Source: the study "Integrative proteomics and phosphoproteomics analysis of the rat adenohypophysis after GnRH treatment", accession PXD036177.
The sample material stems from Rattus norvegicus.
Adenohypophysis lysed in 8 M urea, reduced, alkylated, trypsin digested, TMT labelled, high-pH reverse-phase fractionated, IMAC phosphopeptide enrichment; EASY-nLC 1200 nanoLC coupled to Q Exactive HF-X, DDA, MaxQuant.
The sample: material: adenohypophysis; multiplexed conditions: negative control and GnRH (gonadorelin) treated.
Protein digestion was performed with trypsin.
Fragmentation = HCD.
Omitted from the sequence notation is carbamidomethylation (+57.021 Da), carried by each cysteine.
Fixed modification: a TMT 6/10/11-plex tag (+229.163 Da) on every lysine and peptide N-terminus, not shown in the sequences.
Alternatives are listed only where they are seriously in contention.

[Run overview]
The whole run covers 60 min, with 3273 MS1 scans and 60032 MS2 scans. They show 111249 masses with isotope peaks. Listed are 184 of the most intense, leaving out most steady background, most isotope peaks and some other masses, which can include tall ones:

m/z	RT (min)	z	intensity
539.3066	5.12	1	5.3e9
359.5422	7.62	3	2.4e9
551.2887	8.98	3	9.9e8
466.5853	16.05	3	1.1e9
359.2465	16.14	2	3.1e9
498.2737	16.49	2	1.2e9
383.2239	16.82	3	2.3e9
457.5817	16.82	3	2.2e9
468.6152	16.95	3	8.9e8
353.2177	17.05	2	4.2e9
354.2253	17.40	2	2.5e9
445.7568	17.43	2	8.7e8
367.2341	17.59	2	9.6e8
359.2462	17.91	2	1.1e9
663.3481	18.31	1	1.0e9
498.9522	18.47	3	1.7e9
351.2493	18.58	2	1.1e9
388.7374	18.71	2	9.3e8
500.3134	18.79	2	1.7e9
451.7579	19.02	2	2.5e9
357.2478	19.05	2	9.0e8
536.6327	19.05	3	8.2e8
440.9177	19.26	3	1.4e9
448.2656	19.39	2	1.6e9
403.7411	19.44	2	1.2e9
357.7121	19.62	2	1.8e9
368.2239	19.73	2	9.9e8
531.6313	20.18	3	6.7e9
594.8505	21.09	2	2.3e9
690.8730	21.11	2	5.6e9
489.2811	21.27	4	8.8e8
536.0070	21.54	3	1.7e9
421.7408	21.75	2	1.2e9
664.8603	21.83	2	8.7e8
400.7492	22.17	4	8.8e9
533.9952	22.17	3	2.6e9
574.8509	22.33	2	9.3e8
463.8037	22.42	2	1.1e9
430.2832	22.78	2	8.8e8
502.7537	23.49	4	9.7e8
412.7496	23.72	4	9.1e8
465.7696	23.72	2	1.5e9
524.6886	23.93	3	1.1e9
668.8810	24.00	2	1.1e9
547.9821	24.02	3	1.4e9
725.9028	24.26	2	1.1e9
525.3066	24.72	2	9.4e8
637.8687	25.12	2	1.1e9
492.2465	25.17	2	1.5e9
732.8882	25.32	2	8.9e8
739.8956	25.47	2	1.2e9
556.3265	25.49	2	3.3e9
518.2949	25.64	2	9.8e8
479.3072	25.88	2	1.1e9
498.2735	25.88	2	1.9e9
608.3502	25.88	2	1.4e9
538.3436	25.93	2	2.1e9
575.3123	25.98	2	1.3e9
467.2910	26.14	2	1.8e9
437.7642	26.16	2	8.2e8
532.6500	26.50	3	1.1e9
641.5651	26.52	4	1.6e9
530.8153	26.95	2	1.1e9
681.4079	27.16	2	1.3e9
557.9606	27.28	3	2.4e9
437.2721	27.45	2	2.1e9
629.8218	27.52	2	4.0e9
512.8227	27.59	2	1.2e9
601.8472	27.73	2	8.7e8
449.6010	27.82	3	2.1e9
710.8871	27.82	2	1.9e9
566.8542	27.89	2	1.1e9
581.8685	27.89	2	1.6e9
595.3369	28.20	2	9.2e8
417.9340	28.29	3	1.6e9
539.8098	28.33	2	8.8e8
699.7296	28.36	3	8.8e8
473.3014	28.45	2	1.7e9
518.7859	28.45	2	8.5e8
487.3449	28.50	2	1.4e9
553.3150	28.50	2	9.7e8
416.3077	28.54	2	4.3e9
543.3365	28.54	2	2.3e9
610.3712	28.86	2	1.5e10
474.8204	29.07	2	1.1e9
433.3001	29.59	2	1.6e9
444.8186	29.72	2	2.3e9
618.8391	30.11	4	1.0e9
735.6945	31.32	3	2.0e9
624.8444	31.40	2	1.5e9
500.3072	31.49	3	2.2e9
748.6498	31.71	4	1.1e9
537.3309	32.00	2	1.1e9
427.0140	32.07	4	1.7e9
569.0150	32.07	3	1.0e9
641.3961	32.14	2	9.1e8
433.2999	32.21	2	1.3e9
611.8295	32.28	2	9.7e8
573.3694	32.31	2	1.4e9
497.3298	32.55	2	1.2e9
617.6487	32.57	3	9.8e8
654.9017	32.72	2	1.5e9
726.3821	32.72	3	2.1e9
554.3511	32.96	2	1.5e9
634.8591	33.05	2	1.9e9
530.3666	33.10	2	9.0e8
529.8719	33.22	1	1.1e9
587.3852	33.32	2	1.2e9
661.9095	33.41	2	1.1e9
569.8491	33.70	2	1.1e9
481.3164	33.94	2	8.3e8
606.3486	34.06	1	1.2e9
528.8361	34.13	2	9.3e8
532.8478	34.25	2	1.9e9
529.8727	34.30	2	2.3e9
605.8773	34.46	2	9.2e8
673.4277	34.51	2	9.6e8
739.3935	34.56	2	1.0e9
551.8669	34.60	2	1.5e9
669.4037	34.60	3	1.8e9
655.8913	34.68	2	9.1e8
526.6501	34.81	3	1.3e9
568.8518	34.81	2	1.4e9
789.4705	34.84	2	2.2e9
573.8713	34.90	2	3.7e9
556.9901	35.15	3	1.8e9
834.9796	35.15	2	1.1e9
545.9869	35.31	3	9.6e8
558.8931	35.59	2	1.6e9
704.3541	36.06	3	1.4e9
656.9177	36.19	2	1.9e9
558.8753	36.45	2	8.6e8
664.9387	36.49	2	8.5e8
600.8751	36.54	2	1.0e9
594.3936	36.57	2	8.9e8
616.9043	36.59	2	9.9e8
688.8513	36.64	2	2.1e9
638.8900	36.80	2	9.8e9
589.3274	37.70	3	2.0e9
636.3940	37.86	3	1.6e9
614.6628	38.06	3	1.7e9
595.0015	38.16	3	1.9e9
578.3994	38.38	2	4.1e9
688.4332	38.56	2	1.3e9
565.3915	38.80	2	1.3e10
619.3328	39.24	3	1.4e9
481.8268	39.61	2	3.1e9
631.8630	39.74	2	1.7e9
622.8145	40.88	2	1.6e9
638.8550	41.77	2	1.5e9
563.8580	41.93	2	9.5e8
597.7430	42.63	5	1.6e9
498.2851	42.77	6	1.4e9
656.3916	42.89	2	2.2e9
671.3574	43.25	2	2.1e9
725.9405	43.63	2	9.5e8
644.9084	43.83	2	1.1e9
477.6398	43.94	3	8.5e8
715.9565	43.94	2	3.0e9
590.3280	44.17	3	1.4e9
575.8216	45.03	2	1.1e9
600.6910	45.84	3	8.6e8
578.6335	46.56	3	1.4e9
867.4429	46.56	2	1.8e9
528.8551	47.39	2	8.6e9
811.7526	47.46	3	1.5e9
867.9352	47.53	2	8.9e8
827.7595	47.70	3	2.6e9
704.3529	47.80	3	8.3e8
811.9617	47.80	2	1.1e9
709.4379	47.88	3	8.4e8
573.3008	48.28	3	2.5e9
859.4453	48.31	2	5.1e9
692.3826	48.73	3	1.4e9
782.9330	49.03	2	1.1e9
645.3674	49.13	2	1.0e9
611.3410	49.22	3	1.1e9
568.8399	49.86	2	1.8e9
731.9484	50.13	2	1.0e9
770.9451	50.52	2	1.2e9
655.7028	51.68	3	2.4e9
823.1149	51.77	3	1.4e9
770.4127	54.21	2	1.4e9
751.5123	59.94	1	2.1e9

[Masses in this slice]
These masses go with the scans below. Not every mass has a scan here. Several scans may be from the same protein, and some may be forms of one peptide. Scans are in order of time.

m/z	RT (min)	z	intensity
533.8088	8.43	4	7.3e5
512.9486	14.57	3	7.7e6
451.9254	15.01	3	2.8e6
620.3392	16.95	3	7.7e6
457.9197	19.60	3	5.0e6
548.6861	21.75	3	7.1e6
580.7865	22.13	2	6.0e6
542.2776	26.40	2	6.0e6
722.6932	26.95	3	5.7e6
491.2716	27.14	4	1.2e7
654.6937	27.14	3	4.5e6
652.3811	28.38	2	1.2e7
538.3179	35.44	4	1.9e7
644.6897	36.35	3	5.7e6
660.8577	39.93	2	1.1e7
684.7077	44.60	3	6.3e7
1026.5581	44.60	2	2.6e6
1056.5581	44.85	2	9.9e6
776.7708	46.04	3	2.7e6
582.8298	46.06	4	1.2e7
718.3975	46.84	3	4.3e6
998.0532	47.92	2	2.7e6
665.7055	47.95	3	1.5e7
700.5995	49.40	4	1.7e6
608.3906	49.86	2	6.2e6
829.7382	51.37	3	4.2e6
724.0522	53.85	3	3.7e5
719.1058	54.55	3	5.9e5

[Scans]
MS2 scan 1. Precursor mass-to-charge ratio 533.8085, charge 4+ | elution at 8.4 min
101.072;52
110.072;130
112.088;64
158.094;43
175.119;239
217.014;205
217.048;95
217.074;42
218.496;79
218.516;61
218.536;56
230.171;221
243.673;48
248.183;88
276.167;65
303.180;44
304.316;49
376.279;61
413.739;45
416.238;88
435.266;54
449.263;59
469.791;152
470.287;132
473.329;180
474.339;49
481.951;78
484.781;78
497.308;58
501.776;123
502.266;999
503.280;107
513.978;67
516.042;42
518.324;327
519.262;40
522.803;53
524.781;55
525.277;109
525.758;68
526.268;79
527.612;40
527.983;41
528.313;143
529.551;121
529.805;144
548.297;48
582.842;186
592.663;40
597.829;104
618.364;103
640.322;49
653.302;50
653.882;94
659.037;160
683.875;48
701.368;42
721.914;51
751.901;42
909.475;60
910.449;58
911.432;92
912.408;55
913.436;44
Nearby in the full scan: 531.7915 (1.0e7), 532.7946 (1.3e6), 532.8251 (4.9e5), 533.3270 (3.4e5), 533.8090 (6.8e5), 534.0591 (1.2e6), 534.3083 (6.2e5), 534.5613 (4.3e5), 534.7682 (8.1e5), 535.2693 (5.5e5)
Best hit: RQPSQAAPEATHRPK
Certainty: 99%
Competing matches: nothing close
From: Zinc finger protein 48 (Znf48, D3ZY01)
Fragment ions:
101.072 → imm Q
110.072 → imm H
112.088 → imm R-17
230.171 → whole tag
376.279 → y1
413.739 → b5^2
449.263 → b6^2
469.791 → y6^2
473.329 → y2
484.781 → b7^2
497.308 → b2-17
529.551 → precursor-17^4
529.805 → precursor-17^4 isotope
582.842 → y8^2
597.829 → b9^2
618.364 → y9^2
653.882 → y10^2
683.875 → b11^2

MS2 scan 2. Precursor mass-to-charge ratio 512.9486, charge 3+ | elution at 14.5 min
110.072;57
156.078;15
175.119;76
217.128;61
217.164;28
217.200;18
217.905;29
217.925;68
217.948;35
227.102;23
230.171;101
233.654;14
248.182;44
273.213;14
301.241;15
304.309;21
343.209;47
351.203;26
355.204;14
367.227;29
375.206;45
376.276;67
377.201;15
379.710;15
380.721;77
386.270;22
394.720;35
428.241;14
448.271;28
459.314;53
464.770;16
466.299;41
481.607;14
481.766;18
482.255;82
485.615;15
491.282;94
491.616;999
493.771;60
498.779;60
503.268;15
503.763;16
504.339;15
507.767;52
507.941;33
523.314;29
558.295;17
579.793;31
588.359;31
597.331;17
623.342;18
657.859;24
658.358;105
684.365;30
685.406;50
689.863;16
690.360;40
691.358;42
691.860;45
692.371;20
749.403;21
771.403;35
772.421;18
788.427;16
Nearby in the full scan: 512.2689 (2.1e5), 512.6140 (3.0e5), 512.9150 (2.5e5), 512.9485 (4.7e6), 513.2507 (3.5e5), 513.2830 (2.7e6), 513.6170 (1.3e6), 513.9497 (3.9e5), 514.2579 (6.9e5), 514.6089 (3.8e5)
Best hit: RPMSSPEM[Oxidation]K
Certainty: 90%
Competing matches: nothing close
From: Host cell factor C1 (Hcfc1, A0A8I6A285)
Fragment ions:
230.171 → whole tag
233.654 → b2-17^2
343.209 → y4-64^2
351.203 → b4^2
375.206 → y4^2
376.276 → y1
386.270 → b1
394.720 → b5^2
459.314 → y2-64
466.299 → b2-17
491.616 → precursor-64^3
507.767 → b7^2
523.314 → y2
588.359 → y3-64
597.331 → b3-17
684.365 → b4-17
685.406 → y4-64
749.403 → y4
771.403 → b5-17
788.427 → b5

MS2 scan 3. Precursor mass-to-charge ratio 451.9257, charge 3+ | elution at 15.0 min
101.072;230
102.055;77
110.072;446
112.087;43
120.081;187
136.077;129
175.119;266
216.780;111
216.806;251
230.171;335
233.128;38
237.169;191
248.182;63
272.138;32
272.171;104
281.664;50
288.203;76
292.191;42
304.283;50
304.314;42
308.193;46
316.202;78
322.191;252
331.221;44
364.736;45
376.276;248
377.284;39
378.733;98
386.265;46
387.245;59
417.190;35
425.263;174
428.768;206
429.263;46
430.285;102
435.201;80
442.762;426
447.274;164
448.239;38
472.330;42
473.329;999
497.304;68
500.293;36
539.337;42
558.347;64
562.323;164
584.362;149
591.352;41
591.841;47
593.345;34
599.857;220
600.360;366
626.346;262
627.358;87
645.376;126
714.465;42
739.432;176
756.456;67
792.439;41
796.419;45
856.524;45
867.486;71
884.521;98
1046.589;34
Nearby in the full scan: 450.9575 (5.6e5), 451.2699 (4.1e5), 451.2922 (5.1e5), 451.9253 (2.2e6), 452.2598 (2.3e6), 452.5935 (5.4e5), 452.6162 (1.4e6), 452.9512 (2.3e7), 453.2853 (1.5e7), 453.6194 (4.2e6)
Best hit: TVQSFHHLR
Certainty: 99%
Competing matches: nothing close
From: Sterol-4-alpha-carboxylate 3-dehydrogenase, decarboxylating (Nsdhl, Q5PPL3)
Fragment ions:
101.072 → imm Q
110.072 → imm H
112.087 → imm R-17
120.081 → imm F
175.119 → y1
230.171 → whole tag
281.664 → y4^2
288.203 → y2
331.221 → b1
425.263 → y3
430.285 → b2
558.347 → b3
562.323 → y4
627.358 → b4-18
645.376 → b4
792.439 → b5
796.419 → y6

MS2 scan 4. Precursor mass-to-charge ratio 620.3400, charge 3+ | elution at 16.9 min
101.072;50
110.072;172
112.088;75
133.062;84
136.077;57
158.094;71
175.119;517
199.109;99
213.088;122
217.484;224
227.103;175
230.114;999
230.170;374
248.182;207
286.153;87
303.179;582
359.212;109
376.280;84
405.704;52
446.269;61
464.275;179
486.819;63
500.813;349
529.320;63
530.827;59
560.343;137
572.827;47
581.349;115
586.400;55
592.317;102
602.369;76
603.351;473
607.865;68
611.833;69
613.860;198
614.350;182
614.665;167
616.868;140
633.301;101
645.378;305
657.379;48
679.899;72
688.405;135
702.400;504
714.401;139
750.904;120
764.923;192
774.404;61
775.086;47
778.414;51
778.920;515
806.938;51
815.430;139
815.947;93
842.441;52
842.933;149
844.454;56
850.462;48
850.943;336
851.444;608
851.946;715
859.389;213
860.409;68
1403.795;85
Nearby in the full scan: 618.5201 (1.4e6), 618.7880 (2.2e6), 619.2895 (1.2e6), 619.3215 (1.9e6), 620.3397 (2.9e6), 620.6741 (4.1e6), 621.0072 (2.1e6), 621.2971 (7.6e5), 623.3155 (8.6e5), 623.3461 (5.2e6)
Best hit: EGLNKPESNEQR
Certainty: 99%
Competing matches: nothing close
From: Actin related protein 8 (Actr8, A0ABK0LPE7)
Fragment ions:
101.072 → imm Q
112.088 → imm R-17
158.094 → y1-17
175.119 → y1
230.170 → whole tag
286.153 → y2-17
303.179 → y2
359.212 → b1
500.813 → b5^2
529.320 → b3
613.860 → b7^2
614.665 → precursor-17^3
633.301 → y5
657.379 → b8^2
714.401 → b9^2
750.904 → y11^2
778.920 → b10^2
859.389 → y7

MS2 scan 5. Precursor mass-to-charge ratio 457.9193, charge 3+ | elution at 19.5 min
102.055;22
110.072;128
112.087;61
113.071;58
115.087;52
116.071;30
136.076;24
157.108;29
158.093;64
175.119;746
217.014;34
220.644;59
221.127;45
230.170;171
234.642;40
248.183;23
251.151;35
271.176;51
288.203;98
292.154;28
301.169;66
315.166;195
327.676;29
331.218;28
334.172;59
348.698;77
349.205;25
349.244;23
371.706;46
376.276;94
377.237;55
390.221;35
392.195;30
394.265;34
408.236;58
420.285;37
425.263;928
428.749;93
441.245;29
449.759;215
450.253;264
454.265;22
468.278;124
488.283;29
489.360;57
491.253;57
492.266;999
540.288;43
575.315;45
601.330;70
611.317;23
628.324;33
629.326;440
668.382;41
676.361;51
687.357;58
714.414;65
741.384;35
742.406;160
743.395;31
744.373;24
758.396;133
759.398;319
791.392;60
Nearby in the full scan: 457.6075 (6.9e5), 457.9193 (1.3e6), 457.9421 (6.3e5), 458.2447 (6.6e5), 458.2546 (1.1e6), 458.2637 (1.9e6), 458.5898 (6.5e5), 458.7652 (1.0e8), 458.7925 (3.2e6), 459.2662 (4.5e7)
Best hit: THLDTSAELR
Certainty: 99%
Competing matches: nothing close
From: PTPRF interacting protein alpha 2 (Ppfia2, A0A8I6AM56)
Fragment ions:
102.055 → imm E
110.072 → imm H
112.087 → imm R-17
157.108 → y1-18
158.093 → y1-17
175.119 → y1
230.170 → whole tag
234.642 → b2^2
271.176 → y2-17
288.203 → y2
331.218 → b1
348.698 → b4^2
468.278 → b2
488.283 → y4
575.315 → y5
676.361 → y6
791.392 → y7

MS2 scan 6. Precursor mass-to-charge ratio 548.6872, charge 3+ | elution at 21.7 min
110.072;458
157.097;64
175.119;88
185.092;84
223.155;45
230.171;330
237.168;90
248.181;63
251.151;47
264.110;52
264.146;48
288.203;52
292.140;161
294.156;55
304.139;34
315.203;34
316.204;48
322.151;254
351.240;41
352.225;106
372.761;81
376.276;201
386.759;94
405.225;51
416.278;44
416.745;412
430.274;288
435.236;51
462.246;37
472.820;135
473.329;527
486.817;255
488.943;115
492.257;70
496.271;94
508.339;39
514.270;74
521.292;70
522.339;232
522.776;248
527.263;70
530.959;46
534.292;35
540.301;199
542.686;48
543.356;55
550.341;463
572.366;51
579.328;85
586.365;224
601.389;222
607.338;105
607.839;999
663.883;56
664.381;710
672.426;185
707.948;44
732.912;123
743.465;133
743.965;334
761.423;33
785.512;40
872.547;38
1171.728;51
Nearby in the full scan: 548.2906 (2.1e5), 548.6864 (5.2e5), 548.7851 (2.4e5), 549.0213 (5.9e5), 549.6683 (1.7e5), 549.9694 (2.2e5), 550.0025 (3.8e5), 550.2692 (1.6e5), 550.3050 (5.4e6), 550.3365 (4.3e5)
Best hit: KNASLAGAPK
Certainty: 99%
Competing matches: nothing close
From: [Pyruvate dehydrogenase (acetyl-transferring)] kinase isozyme 2, mitochondrial (Pdk2, Q64536)
Fragment ions:
230.171 → whole tag
237.168 → y2^2
351.240 → b2^2
376.276 → y1
386.759 → b3^2
430.274 → b4^2
473.329 → y2
486.817 → b5^2
522.339 → b6^2
542.686 → precursor-18^3
586.365 → b8^2
601.389 → y4
672.426 → y5
785.512 → y6
872.547 → y7
1171.728 → b8

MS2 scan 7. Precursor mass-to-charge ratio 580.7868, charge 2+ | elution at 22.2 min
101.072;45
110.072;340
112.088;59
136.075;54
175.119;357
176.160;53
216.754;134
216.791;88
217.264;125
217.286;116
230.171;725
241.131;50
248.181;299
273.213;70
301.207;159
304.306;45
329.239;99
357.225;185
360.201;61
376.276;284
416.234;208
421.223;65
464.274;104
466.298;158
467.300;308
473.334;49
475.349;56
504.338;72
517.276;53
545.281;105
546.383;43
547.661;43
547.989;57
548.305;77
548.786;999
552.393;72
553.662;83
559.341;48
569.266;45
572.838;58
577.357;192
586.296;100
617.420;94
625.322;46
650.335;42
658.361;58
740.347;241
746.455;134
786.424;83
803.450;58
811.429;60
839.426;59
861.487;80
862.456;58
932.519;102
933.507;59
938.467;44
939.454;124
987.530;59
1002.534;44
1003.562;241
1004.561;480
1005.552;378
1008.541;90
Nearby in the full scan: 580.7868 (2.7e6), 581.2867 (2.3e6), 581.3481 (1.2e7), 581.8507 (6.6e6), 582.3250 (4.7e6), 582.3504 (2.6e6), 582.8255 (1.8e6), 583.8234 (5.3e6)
Best hit: TYMDVM[Oxidation]R
Certainty: 90%
Competing matches: nothing close
From: Splicing factor 3B subunit 1 (Sf3b1, G3V7T6)
Fragment ions:
112.088 → imm R-17
136.075 → imm Y
175.119 → y1
230.171 → whole tag
357.225 → y3-64
421.223 → y3
548.786 → precursor-64^2
625.322 → b3
740.347 → b4
839.426 → b5

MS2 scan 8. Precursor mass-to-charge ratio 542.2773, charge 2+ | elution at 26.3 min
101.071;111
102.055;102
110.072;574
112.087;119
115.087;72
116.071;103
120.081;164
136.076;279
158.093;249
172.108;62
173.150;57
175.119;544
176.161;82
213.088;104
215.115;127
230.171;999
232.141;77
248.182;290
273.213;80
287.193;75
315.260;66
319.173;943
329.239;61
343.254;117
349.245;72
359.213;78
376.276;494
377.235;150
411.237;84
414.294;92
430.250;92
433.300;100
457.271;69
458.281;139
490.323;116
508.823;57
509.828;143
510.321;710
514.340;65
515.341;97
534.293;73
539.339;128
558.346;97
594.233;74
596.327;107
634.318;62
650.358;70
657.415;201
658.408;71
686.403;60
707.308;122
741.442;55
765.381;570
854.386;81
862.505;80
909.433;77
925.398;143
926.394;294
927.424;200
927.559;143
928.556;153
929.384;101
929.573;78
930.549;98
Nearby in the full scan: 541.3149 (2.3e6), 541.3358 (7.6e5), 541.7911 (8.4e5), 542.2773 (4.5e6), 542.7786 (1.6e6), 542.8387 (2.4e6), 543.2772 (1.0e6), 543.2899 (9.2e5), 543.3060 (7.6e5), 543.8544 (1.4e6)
Best hit: FLCDSGR
Certainty: 99%
Competing matches: nothing close
From: Complement component C6 (C6, Q811M5)
Fragment ions:
112.087 → imm R-17
120.081 → imm F
158.093 → y1-17
175.119 → y1
215.115 → y2-17
230.171 → whole tag
232.141 → y2
319.173 → y3
349.245 → a1
377.235 → b1
490.323 → b2
594.233 → y5
650.358 → b3
707.308 → y6
765.381 → b4
909.433 → b6

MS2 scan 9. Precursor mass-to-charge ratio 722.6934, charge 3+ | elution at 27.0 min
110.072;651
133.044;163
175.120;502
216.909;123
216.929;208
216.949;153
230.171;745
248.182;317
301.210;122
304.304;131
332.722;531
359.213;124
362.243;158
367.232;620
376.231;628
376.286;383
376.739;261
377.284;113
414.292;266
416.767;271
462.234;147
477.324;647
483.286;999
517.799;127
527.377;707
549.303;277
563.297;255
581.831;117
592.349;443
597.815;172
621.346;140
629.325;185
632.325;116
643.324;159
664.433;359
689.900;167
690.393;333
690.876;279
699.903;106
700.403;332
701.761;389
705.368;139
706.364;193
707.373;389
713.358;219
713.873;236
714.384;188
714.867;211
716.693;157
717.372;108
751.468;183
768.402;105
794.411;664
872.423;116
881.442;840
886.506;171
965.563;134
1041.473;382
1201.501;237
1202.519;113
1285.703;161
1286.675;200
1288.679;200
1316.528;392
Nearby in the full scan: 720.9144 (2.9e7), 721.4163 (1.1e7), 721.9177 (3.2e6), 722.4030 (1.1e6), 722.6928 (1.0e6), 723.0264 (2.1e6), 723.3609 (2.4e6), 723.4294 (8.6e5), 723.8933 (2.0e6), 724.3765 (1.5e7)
Best hit: AILHSVDCCSSDDTK
Certainty: 99%
Competing matches: nothing close
From: Actin related protein 8 (Actr8, A0ABK0LPE7)
Fragment ions:
110.072 → imm H
133.044 → imm C(cam)
230.171 → whole tag
301.210 → b1
332.722 → b4^2
367.232 → b5-18^2
376.231 → b5^2
414.292 → b2
416.767 → b6-18^2
477.324 → y2
483.286 → b7^2
527.377 → b3
563.297 → b8^2
592.349 → y3
643.324 → b9^2
664.433 → b4
707.373 → y4
716.693 → precursor-18^3
751.468 → b5
794.411 → y5
881.442 → y6
965.563 → b7
1041.473 → y7
1201.501 → y8
1316.528 → y9

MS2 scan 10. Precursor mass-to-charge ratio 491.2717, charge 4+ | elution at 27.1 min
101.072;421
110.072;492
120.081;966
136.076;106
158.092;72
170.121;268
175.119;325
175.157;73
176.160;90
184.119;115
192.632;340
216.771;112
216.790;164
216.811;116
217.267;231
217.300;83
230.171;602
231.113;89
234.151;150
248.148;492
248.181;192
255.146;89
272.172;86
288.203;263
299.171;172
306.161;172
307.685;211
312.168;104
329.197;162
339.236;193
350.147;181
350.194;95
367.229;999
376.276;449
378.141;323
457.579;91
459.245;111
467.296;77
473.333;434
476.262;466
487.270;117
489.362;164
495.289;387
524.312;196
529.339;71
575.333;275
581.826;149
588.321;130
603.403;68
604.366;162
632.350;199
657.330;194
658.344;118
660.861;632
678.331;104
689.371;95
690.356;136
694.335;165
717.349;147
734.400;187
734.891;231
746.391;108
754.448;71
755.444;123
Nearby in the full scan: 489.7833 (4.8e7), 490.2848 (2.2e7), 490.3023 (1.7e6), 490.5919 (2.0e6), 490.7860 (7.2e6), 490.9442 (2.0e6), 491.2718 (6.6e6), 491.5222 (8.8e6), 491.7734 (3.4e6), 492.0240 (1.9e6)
Best hit: HQFGTDKDVFGPR
Certainty: 99%
Competing matches: nothing close
From: SR-related and CTD-associated factor 4 (Scaf4, Q63627)
Fragment ions:
101.072 → imm Q
110.072 → imm H
120.081 → imm F
158.092 → y1-17
175.119 → y1
184.119 → b1^2
230.171 → whole tag
248.148 → b2^2
255.146 → y2-17
272.172 → y2
312.168 → y3-17
329.197 → y3
339.236 → a1
350.194 → b4^2
367.229 → b1
467.296 → a2
476.262 → y4
495.289 → b2
524.312 → y7^2
575.333 → y5
581.826 → y8^2
588.321 → int. DKD
632.350 → y9^2
660.861 → y10^2
689.371 → int. TDKD
690.356 → y6
734.400 → y11^2

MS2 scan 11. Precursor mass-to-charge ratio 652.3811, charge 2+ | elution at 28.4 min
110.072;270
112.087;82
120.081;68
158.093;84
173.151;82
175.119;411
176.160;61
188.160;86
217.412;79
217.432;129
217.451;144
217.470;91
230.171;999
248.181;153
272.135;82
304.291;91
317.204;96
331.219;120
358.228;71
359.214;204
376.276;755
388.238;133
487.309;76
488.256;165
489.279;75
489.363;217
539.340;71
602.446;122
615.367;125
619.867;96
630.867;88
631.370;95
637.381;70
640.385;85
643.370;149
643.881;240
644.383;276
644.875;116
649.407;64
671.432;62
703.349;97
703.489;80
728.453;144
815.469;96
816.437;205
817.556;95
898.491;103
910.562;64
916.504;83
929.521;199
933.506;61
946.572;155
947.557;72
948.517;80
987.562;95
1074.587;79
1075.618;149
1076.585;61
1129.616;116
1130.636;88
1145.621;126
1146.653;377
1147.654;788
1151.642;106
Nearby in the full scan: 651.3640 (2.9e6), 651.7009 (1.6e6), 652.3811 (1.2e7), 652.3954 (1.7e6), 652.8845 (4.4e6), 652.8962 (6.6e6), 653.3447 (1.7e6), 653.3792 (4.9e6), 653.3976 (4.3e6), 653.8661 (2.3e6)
Best hit: SAVQLSLSNR
Certainty: 99%
Competing matches: nothing close
From: Prostaglandin E synthase 2 (Ptges2, D4AE56)
Fragment ions:
112.087 → imm R-17
158.093 → y1-17
175.119 → y1
230.171 → whole tag
272.135 → y2-17
317.204 → b1
388.238 → b2
487.309 → b3
489.279 → y4
615.367 → b4
643.370 → precursor-18^2
728.453 → b5
815.469 → b6
910.562 → b7-18
987.562 → y9
Further peaks fit a co-eluting peptide: EENTLLK, 2+, precursor 652.90. Ions: y1 376.276, b2 488.256, y2 489.363, y3 602.446, b4 703.349, y4 703.489, b6 929.521, y6 946.572

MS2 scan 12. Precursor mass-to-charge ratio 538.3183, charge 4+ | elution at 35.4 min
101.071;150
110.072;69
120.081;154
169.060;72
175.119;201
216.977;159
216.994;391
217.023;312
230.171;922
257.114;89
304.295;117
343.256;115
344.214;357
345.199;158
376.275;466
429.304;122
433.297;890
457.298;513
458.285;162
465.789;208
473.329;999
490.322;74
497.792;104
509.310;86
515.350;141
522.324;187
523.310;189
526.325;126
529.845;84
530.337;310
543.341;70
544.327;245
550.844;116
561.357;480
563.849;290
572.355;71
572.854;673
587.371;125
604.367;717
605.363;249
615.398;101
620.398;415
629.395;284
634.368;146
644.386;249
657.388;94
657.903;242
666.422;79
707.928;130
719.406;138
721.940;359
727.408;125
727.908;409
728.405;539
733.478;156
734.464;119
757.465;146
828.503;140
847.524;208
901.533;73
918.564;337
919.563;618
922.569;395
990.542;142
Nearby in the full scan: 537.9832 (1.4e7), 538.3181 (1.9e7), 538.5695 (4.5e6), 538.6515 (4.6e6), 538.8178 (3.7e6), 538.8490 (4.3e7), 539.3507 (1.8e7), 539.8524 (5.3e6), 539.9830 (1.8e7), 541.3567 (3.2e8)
Best hit: LDKDLTIGQM[Oxidation]QGK
Certainty: 99%
Competing matches: nothing close
From: Protein phosphatase methylesterase 1 (Ppme1, Q4FZT2)
Fragment ions:
101.071 → imm Q
230.171 → whole tag
343.256 → b1
376.275 → y1
433.297 → y2
458.285 → b2
465.789 → b4^2
522.324 → b5^2
544.327 → y3-17
561.357 → y3
563.849 → b6-18^2
572.854 → b6^2
620.398 → b7-18^2
629.395 → b7^2
657.903 → b8^2
721.940 → b9^2

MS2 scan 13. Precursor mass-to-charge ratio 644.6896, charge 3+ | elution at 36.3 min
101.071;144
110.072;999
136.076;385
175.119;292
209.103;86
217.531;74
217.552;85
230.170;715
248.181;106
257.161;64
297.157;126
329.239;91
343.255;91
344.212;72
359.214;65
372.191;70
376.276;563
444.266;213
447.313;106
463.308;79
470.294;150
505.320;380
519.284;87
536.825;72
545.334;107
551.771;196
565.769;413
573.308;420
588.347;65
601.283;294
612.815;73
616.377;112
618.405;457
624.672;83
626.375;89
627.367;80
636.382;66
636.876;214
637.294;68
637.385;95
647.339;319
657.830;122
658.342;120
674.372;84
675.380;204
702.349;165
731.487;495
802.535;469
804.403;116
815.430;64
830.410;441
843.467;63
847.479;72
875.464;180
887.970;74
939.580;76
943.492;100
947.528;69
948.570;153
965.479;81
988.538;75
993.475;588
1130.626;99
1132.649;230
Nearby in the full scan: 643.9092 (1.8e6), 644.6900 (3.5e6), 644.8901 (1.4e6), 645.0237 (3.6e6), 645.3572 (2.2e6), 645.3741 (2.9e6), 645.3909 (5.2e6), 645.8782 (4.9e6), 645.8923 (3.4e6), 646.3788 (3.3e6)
Best hit: EVDEQYHALLEK
Certainty: 99%
Competing matches: nothing close
From: Similar to paraneoplastic antigen (Predicted) (Cdr2l, A6HKM0)
Fragment ions:
101.071 → imm Q
110.072 → imm H
136.076 → imm Y
209.103 → int. HA
230.170 → whole tag
359.214 → b1
376.276 → y1
470.294 → y6^2
505.320 → y2
565.769 → b7^2
573.308 → b3
601.283 → b8^2
618.405 → y3
657.830 → b9^2
702.349 → b4
731.487 → y4
802.535 → y5
830.410 → b5
939.580 → y6
965.479 → a6
993.475 → b6
Further peaks fit a co-eluting peptide: ASMQPAQIAEGAGITTR, 3+, precursor 644.35. Ions: y1 175.119, b4 647.339, y7 675.380, b6 815.430, y9 875.464, b7 943.492, y10 988.538

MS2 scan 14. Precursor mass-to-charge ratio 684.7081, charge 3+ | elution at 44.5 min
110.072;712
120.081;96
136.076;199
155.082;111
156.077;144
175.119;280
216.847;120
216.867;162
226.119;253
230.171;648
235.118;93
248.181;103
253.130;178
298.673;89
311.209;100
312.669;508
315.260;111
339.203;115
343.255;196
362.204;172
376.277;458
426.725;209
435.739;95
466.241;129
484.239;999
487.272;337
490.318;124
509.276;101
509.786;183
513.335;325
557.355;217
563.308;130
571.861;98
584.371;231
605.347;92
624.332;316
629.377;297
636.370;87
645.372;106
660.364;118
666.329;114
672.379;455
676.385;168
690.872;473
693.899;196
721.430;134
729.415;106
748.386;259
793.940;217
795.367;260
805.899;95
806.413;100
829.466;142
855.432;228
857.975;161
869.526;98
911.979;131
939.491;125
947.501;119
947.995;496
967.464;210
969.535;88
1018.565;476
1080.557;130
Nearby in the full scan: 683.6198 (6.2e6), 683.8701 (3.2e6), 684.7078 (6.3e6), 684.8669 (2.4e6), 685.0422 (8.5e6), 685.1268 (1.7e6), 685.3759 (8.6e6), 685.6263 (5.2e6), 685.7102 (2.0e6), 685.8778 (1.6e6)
Best hit: IVDDLKDEAEQYR
Certainty: 99%
Competing matches: nothing close
From: Splicing factor 3B subunit 1 (Sf3b1, G3V7T6)
Fragment ions:
136.076 → imm Y
175.119 → y1
230.171 → whole tag
315.260 → a1
343.255 → b1
466.241 → y3
557.355 → b3
571.861 → b6^2
629.377 → b7^2
666.329 → y5
672.379 → b4
690.872 → y9^2
693.899 → b8^2
729.415 → b9^2
748.386 → y10^2
793.940 → b10^2
795.367 → y6
805.899 → y11^2
855.432 → y12^2
857.975 → b11^2
939.491 → b12^2

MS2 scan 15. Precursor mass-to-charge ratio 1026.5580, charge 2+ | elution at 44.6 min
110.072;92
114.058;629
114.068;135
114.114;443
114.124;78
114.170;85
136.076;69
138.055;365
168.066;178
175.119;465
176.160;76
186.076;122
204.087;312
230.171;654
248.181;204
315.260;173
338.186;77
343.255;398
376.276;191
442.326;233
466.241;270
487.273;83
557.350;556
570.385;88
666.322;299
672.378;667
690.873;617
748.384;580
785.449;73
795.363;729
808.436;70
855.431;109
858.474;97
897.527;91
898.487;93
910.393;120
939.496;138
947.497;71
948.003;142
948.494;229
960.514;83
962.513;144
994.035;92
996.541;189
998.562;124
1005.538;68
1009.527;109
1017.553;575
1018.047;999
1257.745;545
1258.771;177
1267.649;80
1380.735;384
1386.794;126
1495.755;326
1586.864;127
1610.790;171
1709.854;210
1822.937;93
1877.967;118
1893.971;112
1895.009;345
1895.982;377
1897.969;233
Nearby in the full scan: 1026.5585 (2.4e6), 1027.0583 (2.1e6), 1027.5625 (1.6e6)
Same neutral mass as scan 14, at another charge and at about the same time. Shared peaks include that scan's b12^2, y1, y3, y5, y6, y9^2, y10^2 and y12^2.
Best hit: IVDDLKDEAEQYR
Certainty: 99%
Competing matches: nothing close
From: Splicing factor 3B subunit 1 (Sf3b1, G3V7T6)
Fragment ions:
136.076 → imm Y
175.119 → y1
230.171 → whole tag
315.260 → a1
338.186 → y2
343.255 → b1
442.326 → b2
466.241 → y3
557.350 → b3
666.322 → y5
672.378 → b4
690.873 → y9^2
748.384 → y10^2
795.363 → y6
855.431 → y12^2
910.393 → y7
939.496 → b12^2
1017.553 → precursor-18^2
1018.047 → precursor-17^2
1257.745 → b7
1267.649 → y8
1380.735 → y9
1386.794 → b8
1495.755 → y10
1586.864 → b10
1610.790 → y11
1709.854 → y12

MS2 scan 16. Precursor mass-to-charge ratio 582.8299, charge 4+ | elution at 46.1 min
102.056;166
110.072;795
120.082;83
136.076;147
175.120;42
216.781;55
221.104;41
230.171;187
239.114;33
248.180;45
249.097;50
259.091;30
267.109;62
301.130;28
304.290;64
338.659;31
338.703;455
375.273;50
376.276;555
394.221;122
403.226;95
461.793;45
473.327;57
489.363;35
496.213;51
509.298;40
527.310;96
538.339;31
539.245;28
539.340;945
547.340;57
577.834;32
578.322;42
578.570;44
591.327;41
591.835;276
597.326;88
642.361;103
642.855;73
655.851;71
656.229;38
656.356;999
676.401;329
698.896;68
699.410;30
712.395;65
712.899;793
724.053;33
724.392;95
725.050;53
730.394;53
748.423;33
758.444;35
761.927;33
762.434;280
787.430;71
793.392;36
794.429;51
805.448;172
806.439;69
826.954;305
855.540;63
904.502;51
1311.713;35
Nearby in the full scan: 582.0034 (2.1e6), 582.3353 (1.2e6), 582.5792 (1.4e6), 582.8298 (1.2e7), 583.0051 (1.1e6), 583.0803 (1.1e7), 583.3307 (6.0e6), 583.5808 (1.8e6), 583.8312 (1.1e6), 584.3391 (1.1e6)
Best hit: KFSTMEELVEHYK
Certainty: 99%
Competing matches: nothing close
From: Cytoplasmic protein (Nck1, A0A9K3Y859)
Fragment ions:
102.056 → imm E
110.072 → imm H
120.082 → imm F
136.076 → imm Y
230.171 → whole tag
239.114 → int. EH-28
249.097 → int. EH-18
259.091 → int. EE
267.109 → int. EH
301.130 → int. HY
338.703 → y3^2
376.276 → y1
394.221 → y4-18^2
403.226 → y4^2
461.793 → b4^2
509.298 → y6^2
527.310 → b5^2
539.340 → y2
578.322 → precursor-18^4
578.570 → precursor-17^4
591.835 → b6^2
597.326 → b11^3
656.356 → b7^2
676.401 → y3
712.899 → b8^2
762.434 → b9^2
787.430 → y4-18
805.448 → y4
826.954 → b10^2
1311.713 → b7

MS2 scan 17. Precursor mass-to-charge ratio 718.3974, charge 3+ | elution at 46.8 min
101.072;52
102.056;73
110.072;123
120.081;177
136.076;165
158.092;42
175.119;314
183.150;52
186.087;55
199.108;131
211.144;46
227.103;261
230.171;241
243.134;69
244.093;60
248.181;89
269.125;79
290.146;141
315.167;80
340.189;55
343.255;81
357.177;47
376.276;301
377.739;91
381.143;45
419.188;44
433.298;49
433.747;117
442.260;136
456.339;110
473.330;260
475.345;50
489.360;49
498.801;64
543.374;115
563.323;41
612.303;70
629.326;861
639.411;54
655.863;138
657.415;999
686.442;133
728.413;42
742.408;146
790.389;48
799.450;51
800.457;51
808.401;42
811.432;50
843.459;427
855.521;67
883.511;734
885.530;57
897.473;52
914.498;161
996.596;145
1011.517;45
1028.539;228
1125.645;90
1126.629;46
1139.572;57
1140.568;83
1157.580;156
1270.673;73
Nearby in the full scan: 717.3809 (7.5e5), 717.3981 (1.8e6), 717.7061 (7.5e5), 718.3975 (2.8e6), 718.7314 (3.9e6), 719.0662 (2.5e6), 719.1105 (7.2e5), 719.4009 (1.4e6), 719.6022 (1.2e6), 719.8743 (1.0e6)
Best hit: LISNPEIENATIPIEDR
Certainty: 99%
Competing matches: nothing close
From: Apolipoprotein N (Apon, A6KSB3)
Fragment ions:
102.056 → imm E
158.092 → y1-17
175.119 → y1
183.150 → int. IP-28
186.087 → int. NA
199.108 → int. PE-28
211.144 → int. IP
227.103 → int. PE
230.171 → whole tag
243.134 → int. EI
244.093 → int. EN
290.146 → y2
315.167 → y5^2
340.189 → int. PEI
343.255 → b1
357.177 → int. IEN
419.188 → y3
456.339 → b2
543.374 → b3
612.303 → y5-17
629.326 → y5
639.411 → b4-18
657.415 → b4
742.408 → y6
843.459 → y7
855.521 → a6
883.511 → b6
897.473 → y8-17
914.498 → y8
996.596 → b7
1011.517 → y9-17
1028.539 → y9
1125.645 → b8
1139.572 → y10-18
1157.580 → y10
1270.673 → y11

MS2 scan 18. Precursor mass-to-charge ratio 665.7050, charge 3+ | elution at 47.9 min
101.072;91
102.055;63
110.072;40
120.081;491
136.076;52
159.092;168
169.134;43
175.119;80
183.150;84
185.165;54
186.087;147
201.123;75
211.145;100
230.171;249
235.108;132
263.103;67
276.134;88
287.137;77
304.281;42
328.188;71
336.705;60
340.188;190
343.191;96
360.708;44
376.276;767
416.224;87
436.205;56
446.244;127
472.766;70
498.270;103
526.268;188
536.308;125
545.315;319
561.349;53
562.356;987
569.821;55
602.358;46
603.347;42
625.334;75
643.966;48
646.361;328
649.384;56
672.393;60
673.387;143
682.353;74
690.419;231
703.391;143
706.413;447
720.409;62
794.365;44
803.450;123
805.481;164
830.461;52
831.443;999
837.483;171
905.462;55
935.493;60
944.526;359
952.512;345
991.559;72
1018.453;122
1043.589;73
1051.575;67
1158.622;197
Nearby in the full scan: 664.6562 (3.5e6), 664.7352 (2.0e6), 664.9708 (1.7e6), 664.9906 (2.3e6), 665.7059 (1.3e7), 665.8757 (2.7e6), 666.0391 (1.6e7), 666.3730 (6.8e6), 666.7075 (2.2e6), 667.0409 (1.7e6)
Best hit: SEVTGQLVDFQWK
Certainty: 99%
Competing matches: nothing close
From: COMM domain-containing protein 6 (Commd6, D4A8E7)
Fragment ions:
101.072 → imm Q
102.055 → imm E
120.081 → imm F
159.092 → imm W
186.087 → int. GQ
201.123 → int. VT
230.171 → whole tag
235.108 → int. DF-28
263.103 → int. DF
276.134 → int. FQ
287.137 → int. TGQ
328.188 → int. LVD
376.276 → y1
446.244 → b2
545.315 → b3
562.356 → y2
646.361 → b4
673.387 → y3-17
690.419 → y3
703.391 → b5
803.450 → a6
831.443 → b6
837.483 → y4
935.493 → y5-17
944.526 → b7
952.512 → y5
1043.589 → b8
1051.575 → y6
1158.622 → b9

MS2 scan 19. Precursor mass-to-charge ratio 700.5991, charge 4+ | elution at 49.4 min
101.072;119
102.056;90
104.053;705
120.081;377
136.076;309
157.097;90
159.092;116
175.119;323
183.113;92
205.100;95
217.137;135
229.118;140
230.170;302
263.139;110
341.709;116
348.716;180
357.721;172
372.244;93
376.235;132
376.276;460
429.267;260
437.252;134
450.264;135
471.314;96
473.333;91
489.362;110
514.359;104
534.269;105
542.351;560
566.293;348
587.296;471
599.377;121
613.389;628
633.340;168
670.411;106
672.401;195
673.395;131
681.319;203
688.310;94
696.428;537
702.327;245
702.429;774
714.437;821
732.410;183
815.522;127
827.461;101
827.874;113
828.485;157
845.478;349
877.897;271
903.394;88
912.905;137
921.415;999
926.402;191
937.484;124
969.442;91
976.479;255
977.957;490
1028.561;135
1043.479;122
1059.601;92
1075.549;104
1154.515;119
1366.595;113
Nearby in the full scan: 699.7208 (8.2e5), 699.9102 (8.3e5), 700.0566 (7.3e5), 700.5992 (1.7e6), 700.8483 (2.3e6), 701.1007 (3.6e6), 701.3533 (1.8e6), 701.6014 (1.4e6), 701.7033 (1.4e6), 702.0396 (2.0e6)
Best hit: AAGLATMISTMRPDIDNMDEYVR
Certainty: 99%
Competing matches: nothing close
From: Splicing factor 3B subunit 1 (Sf3b1, G3V7T6)
Fragment ions:
102.056 → imm E
104.053 → imm M
136.076 → imm Y
175.119 → y1
229.118 → int. DI
230.170 → whole tag
263.139 → int. YV
372.244 → b2
429.267 → b3
437.252 → y3
514.359 → a4
542.351 → b4
566.293 → y4
613.389 → b5
681.319 → y5
696.428 → b6-18
714.437 → b6
827.461 → b7-18
845.478 → b7
877.897 → y14^2
912.905 → y15-17^2
921.415 → y15^2
926.402 → y7
937.484 → b16^2
969.442 → y16-17^2
977.957 → y16^2
1043.479 → y17^2
1154.515 → y9
1366.595 → y11

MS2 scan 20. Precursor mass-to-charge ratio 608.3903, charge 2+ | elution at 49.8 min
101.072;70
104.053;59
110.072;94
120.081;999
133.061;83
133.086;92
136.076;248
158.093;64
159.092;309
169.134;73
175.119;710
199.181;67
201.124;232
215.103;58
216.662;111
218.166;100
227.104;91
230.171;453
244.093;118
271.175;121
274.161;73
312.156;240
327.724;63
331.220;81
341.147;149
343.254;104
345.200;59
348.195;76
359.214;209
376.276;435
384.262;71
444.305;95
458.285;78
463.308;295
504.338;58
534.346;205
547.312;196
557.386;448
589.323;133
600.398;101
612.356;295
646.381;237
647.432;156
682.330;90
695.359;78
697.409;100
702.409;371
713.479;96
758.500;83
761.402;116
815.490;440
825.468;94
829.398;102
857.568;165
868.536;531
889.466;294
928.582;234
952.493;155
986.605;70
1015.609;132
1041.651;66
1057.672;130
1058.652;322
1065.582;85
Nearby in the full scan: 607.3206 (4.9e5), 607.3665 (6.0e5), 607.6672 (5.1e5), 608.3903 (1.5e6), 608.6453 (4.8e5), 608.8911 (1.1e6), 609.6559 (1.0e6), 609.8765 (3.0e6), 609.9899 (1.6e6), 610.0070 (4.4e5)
Best hit: EVMLILIR
Certainty: 99%
Competing matches: nothing close
From: Splicing factor 3B subunit 1 (Sf3b1, G3V7T6)
Fragment ions:
104.053 → imm M
158.093 → y1-17
175.119 → y1
230.171 → whole tag
271.175 → y2-17
331.220 → a1
359.214 → b1
384.262 → y3-17
458.285 → b2
589.323 → b3
702.409 → b4
758.500 → y6
815.490 → b5
857.568 → y7
928.582 → b6
1041.651 → b7

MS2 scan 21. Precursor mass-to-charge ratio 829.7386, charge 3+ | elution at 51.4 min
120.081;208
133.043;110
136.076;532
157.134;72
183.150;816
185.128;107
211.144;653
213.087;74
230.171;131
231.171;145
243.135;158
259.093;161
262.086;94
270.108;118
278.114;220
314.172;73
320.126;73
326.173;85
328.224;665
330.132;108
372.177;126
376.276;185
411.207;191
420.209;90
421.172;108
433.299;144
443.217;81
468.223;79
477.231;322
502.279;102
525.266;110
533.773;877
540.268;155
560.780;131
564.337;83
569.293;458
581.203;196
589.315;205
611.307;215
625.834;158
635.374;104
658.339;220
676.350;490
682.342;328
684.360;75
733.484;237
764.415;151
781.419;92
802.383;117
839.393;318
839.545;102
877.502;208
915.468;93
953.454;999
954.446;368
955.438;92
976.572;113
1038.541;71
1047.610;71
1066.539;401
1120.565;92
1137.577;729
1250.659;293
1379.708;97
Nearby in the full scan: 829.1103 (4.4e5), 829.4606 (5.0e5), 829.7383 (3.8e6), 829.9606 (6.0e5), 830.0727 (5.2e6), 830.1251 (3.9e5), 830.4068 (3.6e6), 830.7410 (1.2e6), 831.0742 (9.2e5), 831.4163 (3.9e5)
Best hit: GGTGSSYNLAIEEACTFGDPIV
Certainty: 99%
Competing matches: nothing close
From: Cathepsin Z (Ctsz, Q9R1T3)
Fragment ions:
120.081 → imm F
133.043 → imm C(cam)
136.076 → imm Y
230.171 → whole tag
231.171 → y2
270.108 → int. GDP
314.172 → int. AIE
320.126 → int. FGD
326.173 → int. DPI
328.224 → y3
330.132 → int. EEA
372.177 → int. IEE
421.172 → int. TFGD
443.217 → int. AIEE
502.279 → b4
589.315 → b5
658.339 → b6-18
676.350 → b6
953.454 → b8
1038.541 → a9
1066.539 → b9
1137.577 → b10
1250.659 → b11
1379.708 → b12

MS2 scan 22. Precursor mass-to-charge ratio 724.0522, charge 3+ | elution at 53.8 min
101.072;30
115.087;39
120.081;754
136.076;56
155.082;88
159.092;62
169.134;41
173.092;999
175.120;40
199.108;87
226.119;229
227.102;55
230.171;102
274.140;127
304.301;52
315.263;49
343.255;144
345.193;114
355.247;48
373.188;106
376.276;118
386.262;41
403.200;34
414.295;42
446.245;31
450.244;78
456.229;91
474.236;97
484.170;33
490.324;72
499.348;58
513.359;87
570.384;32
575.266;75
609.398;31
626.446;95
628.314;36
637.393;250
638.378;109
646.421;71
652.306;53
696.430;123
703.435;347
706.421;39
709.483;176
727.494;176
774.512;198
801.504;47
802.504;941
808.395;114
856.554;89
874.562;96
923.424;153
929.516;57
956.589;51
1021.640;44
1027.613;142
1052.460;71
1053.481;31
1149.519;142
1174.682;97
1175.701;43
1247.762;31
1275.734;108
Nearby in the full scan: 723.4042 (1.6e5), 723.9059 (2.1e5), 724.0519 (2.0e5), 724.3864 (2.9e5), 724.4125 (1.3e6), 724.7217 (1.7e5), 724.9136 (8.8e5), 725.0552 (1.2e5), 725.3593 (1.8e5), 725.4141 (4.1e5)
Best hit: IAVLTFFPEN[Deamidated]GVSDFQR
Certainty: 99%
Competing matches: nothing close
From: Threonine synthase-like 1 (Thnsl1, E9PTK4)
Fragment ions:
101.072 → imm Q
120.081 → imm F
175.120 → y1
230.171 → whole tag
274.140 → y4-18^2
315.263 → a1
343.255 → b1
414.295 → b2
450.244 → y3
513.359 → b3
575.266 → y10^2
626.446 → b4
652.306 → y5
709.483 → b5-18
727.494 → b5
808.395 → y7
856.554 → b6-18
874.562 → b6
923.424 → y8
1021.640 → b7
1052.460 → y9
1149.519 → y10

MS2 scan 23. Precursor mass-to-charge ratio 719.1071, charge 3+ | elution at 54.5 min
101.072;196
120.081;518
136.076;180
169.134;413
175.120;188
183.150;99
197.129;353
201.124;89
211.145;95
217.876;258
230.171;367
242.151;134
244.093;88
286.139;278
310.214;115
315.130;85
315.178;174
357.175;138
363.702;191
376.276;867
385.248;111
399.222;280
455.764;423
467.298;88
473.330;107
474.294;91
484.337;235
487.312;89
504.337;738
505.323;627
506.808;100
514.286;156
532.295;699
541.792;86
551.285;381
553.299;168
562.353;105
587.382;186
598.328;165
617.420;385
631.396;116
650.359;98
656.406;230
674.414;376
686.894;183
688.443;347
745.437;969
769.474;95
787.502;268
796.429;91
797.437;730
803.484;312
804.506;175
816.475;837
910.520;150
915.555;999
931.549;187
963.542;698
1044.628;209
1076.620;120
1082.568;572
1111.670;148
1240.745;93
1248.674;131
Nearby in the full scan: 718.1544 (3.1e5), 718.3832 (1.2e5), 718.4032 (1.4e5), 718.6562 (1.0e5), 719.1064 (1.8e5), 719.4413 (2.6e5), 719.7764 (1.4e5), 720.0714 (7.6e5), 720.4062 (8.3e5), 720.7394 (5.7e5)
Best hit: MLLSLQPVLQDAIQK
Certainty: 99%
Competing matches: nothing close
From: Mediator of RNA polymerase II transcription subunit 13 (Med13, F1LXU0)
Fragment ions:
101.072 → imm Q
230.171 → whole tag
310.214 → int. PVL
315.130 → int. QDA
357.175 → int. LQD
376.276 → y1
474.294 → b2
487.312 → y2-17
504.337 → y2
553.299 → int. PVLQD
587.382 → b3
617.420 → y3
656.406 → b4-18
674.414 → b4
769.474 → b5-18
787.502 → b5
803.484 → y5
915.555 → b6
931.549 → y6
1044.628 → y7
1111.670 → b8
1240.745 → y9

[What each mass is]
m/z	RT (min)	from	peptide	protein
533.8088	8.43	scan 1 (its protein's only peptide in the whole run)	RQPSQAAPEATHRPK	Znf48 (rests on one peptide)
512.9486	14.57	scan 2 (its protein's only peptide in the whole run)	RPMSSPEM[Oxidation]K	Hcfc1 (rests on one peptide)
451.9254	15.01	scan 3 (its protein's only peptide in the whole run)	TVQSFHHLR	Nsdhl (rests on one peptide)
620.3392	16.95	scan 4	EGLNKPESNEQR	Actr8
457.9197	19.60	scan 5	THLDTSAELR	Ppfia2
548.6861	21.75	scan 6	KNASLAGAPK	Pdk2
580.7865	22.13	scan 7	TYMDVM[Oxidation]R	Sf3b1
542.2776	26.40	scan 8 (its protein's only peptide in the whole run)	FLCDSGR	C6 (rests on one peptide)
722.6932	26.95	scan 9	AILHSVDCCSSDDTK	Actr8
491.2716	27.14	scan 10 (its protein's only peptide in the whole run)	HQFGTDKDVFGPR	Scaf4 (rests on one peptide)
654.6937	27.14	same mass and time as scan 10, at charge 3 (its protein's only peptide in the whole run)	HQFGTDKDVFGPR	Scaf4 (rests on one peptide)
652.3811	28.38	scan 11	SAVQLSLSNR	Ptges2
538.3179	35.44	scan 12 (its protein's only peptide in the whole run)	LDKDLTIGQM[Oxidation]QGK	Ppme1 (rests on one peptide)
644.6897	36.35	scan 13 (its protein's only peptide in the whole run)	EVDEQYHALLEK	Cdr2l (rests on one peptide)
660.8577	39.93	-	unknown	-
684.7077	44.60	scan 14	IVDDLKDEAEQYR	Sf3b1
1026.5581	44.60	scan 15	IVDDLKDEAEQYR	Sf3b1
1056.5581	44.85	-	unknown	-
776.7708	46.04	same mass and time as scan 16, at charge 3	KFSTMEELVEHYK	Nck1
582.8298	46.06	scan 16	KFSTMEELVEHYK	Nck1
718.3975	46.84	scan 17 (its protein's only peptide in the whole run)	LISNPEIENATIPIEDR	Apon (rests on one peptide)
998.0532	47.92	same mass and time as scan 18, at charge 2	SEVTGQLVDFQWK	Commd6
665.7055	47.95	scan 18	SEVTGQLVDFQWK	Commd6
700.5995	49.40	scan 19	AAGLATMISTMRPDIDNMDEYVR	Sf3b1
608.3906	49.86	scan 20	EVMLILIR	Sf3b1
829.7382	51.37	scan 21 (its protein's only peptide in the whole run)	GGTGSSYNLAIEEACTFGDPIV	Ctsz (rests on one peptide)
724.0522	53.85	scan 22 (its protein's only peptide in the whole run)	IAVLTFFPEN[Deamidated]GVSDFQR	Thnsl1 (rests on one peptide)
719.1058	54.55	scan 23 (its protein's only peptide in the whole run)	MLLSLQPVLQDAIQK	Med13 (rests on one peptide)

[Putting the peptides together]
- Scans 4 and 9: 2 peptides of Actin related protein 8 (Actr8, A0ABK0LPE7). These scans cover residues 187-198 and 606-620 of its 675 residues.
- Scans 7, 14, 15, 19 and 20: 4 peptides of Splicing factor 3B subunit 1 (Sf3b1, G3V7T6). These scans cover residues 151-157, 603-625, 768-775 and 853-865 of its 1304 residues.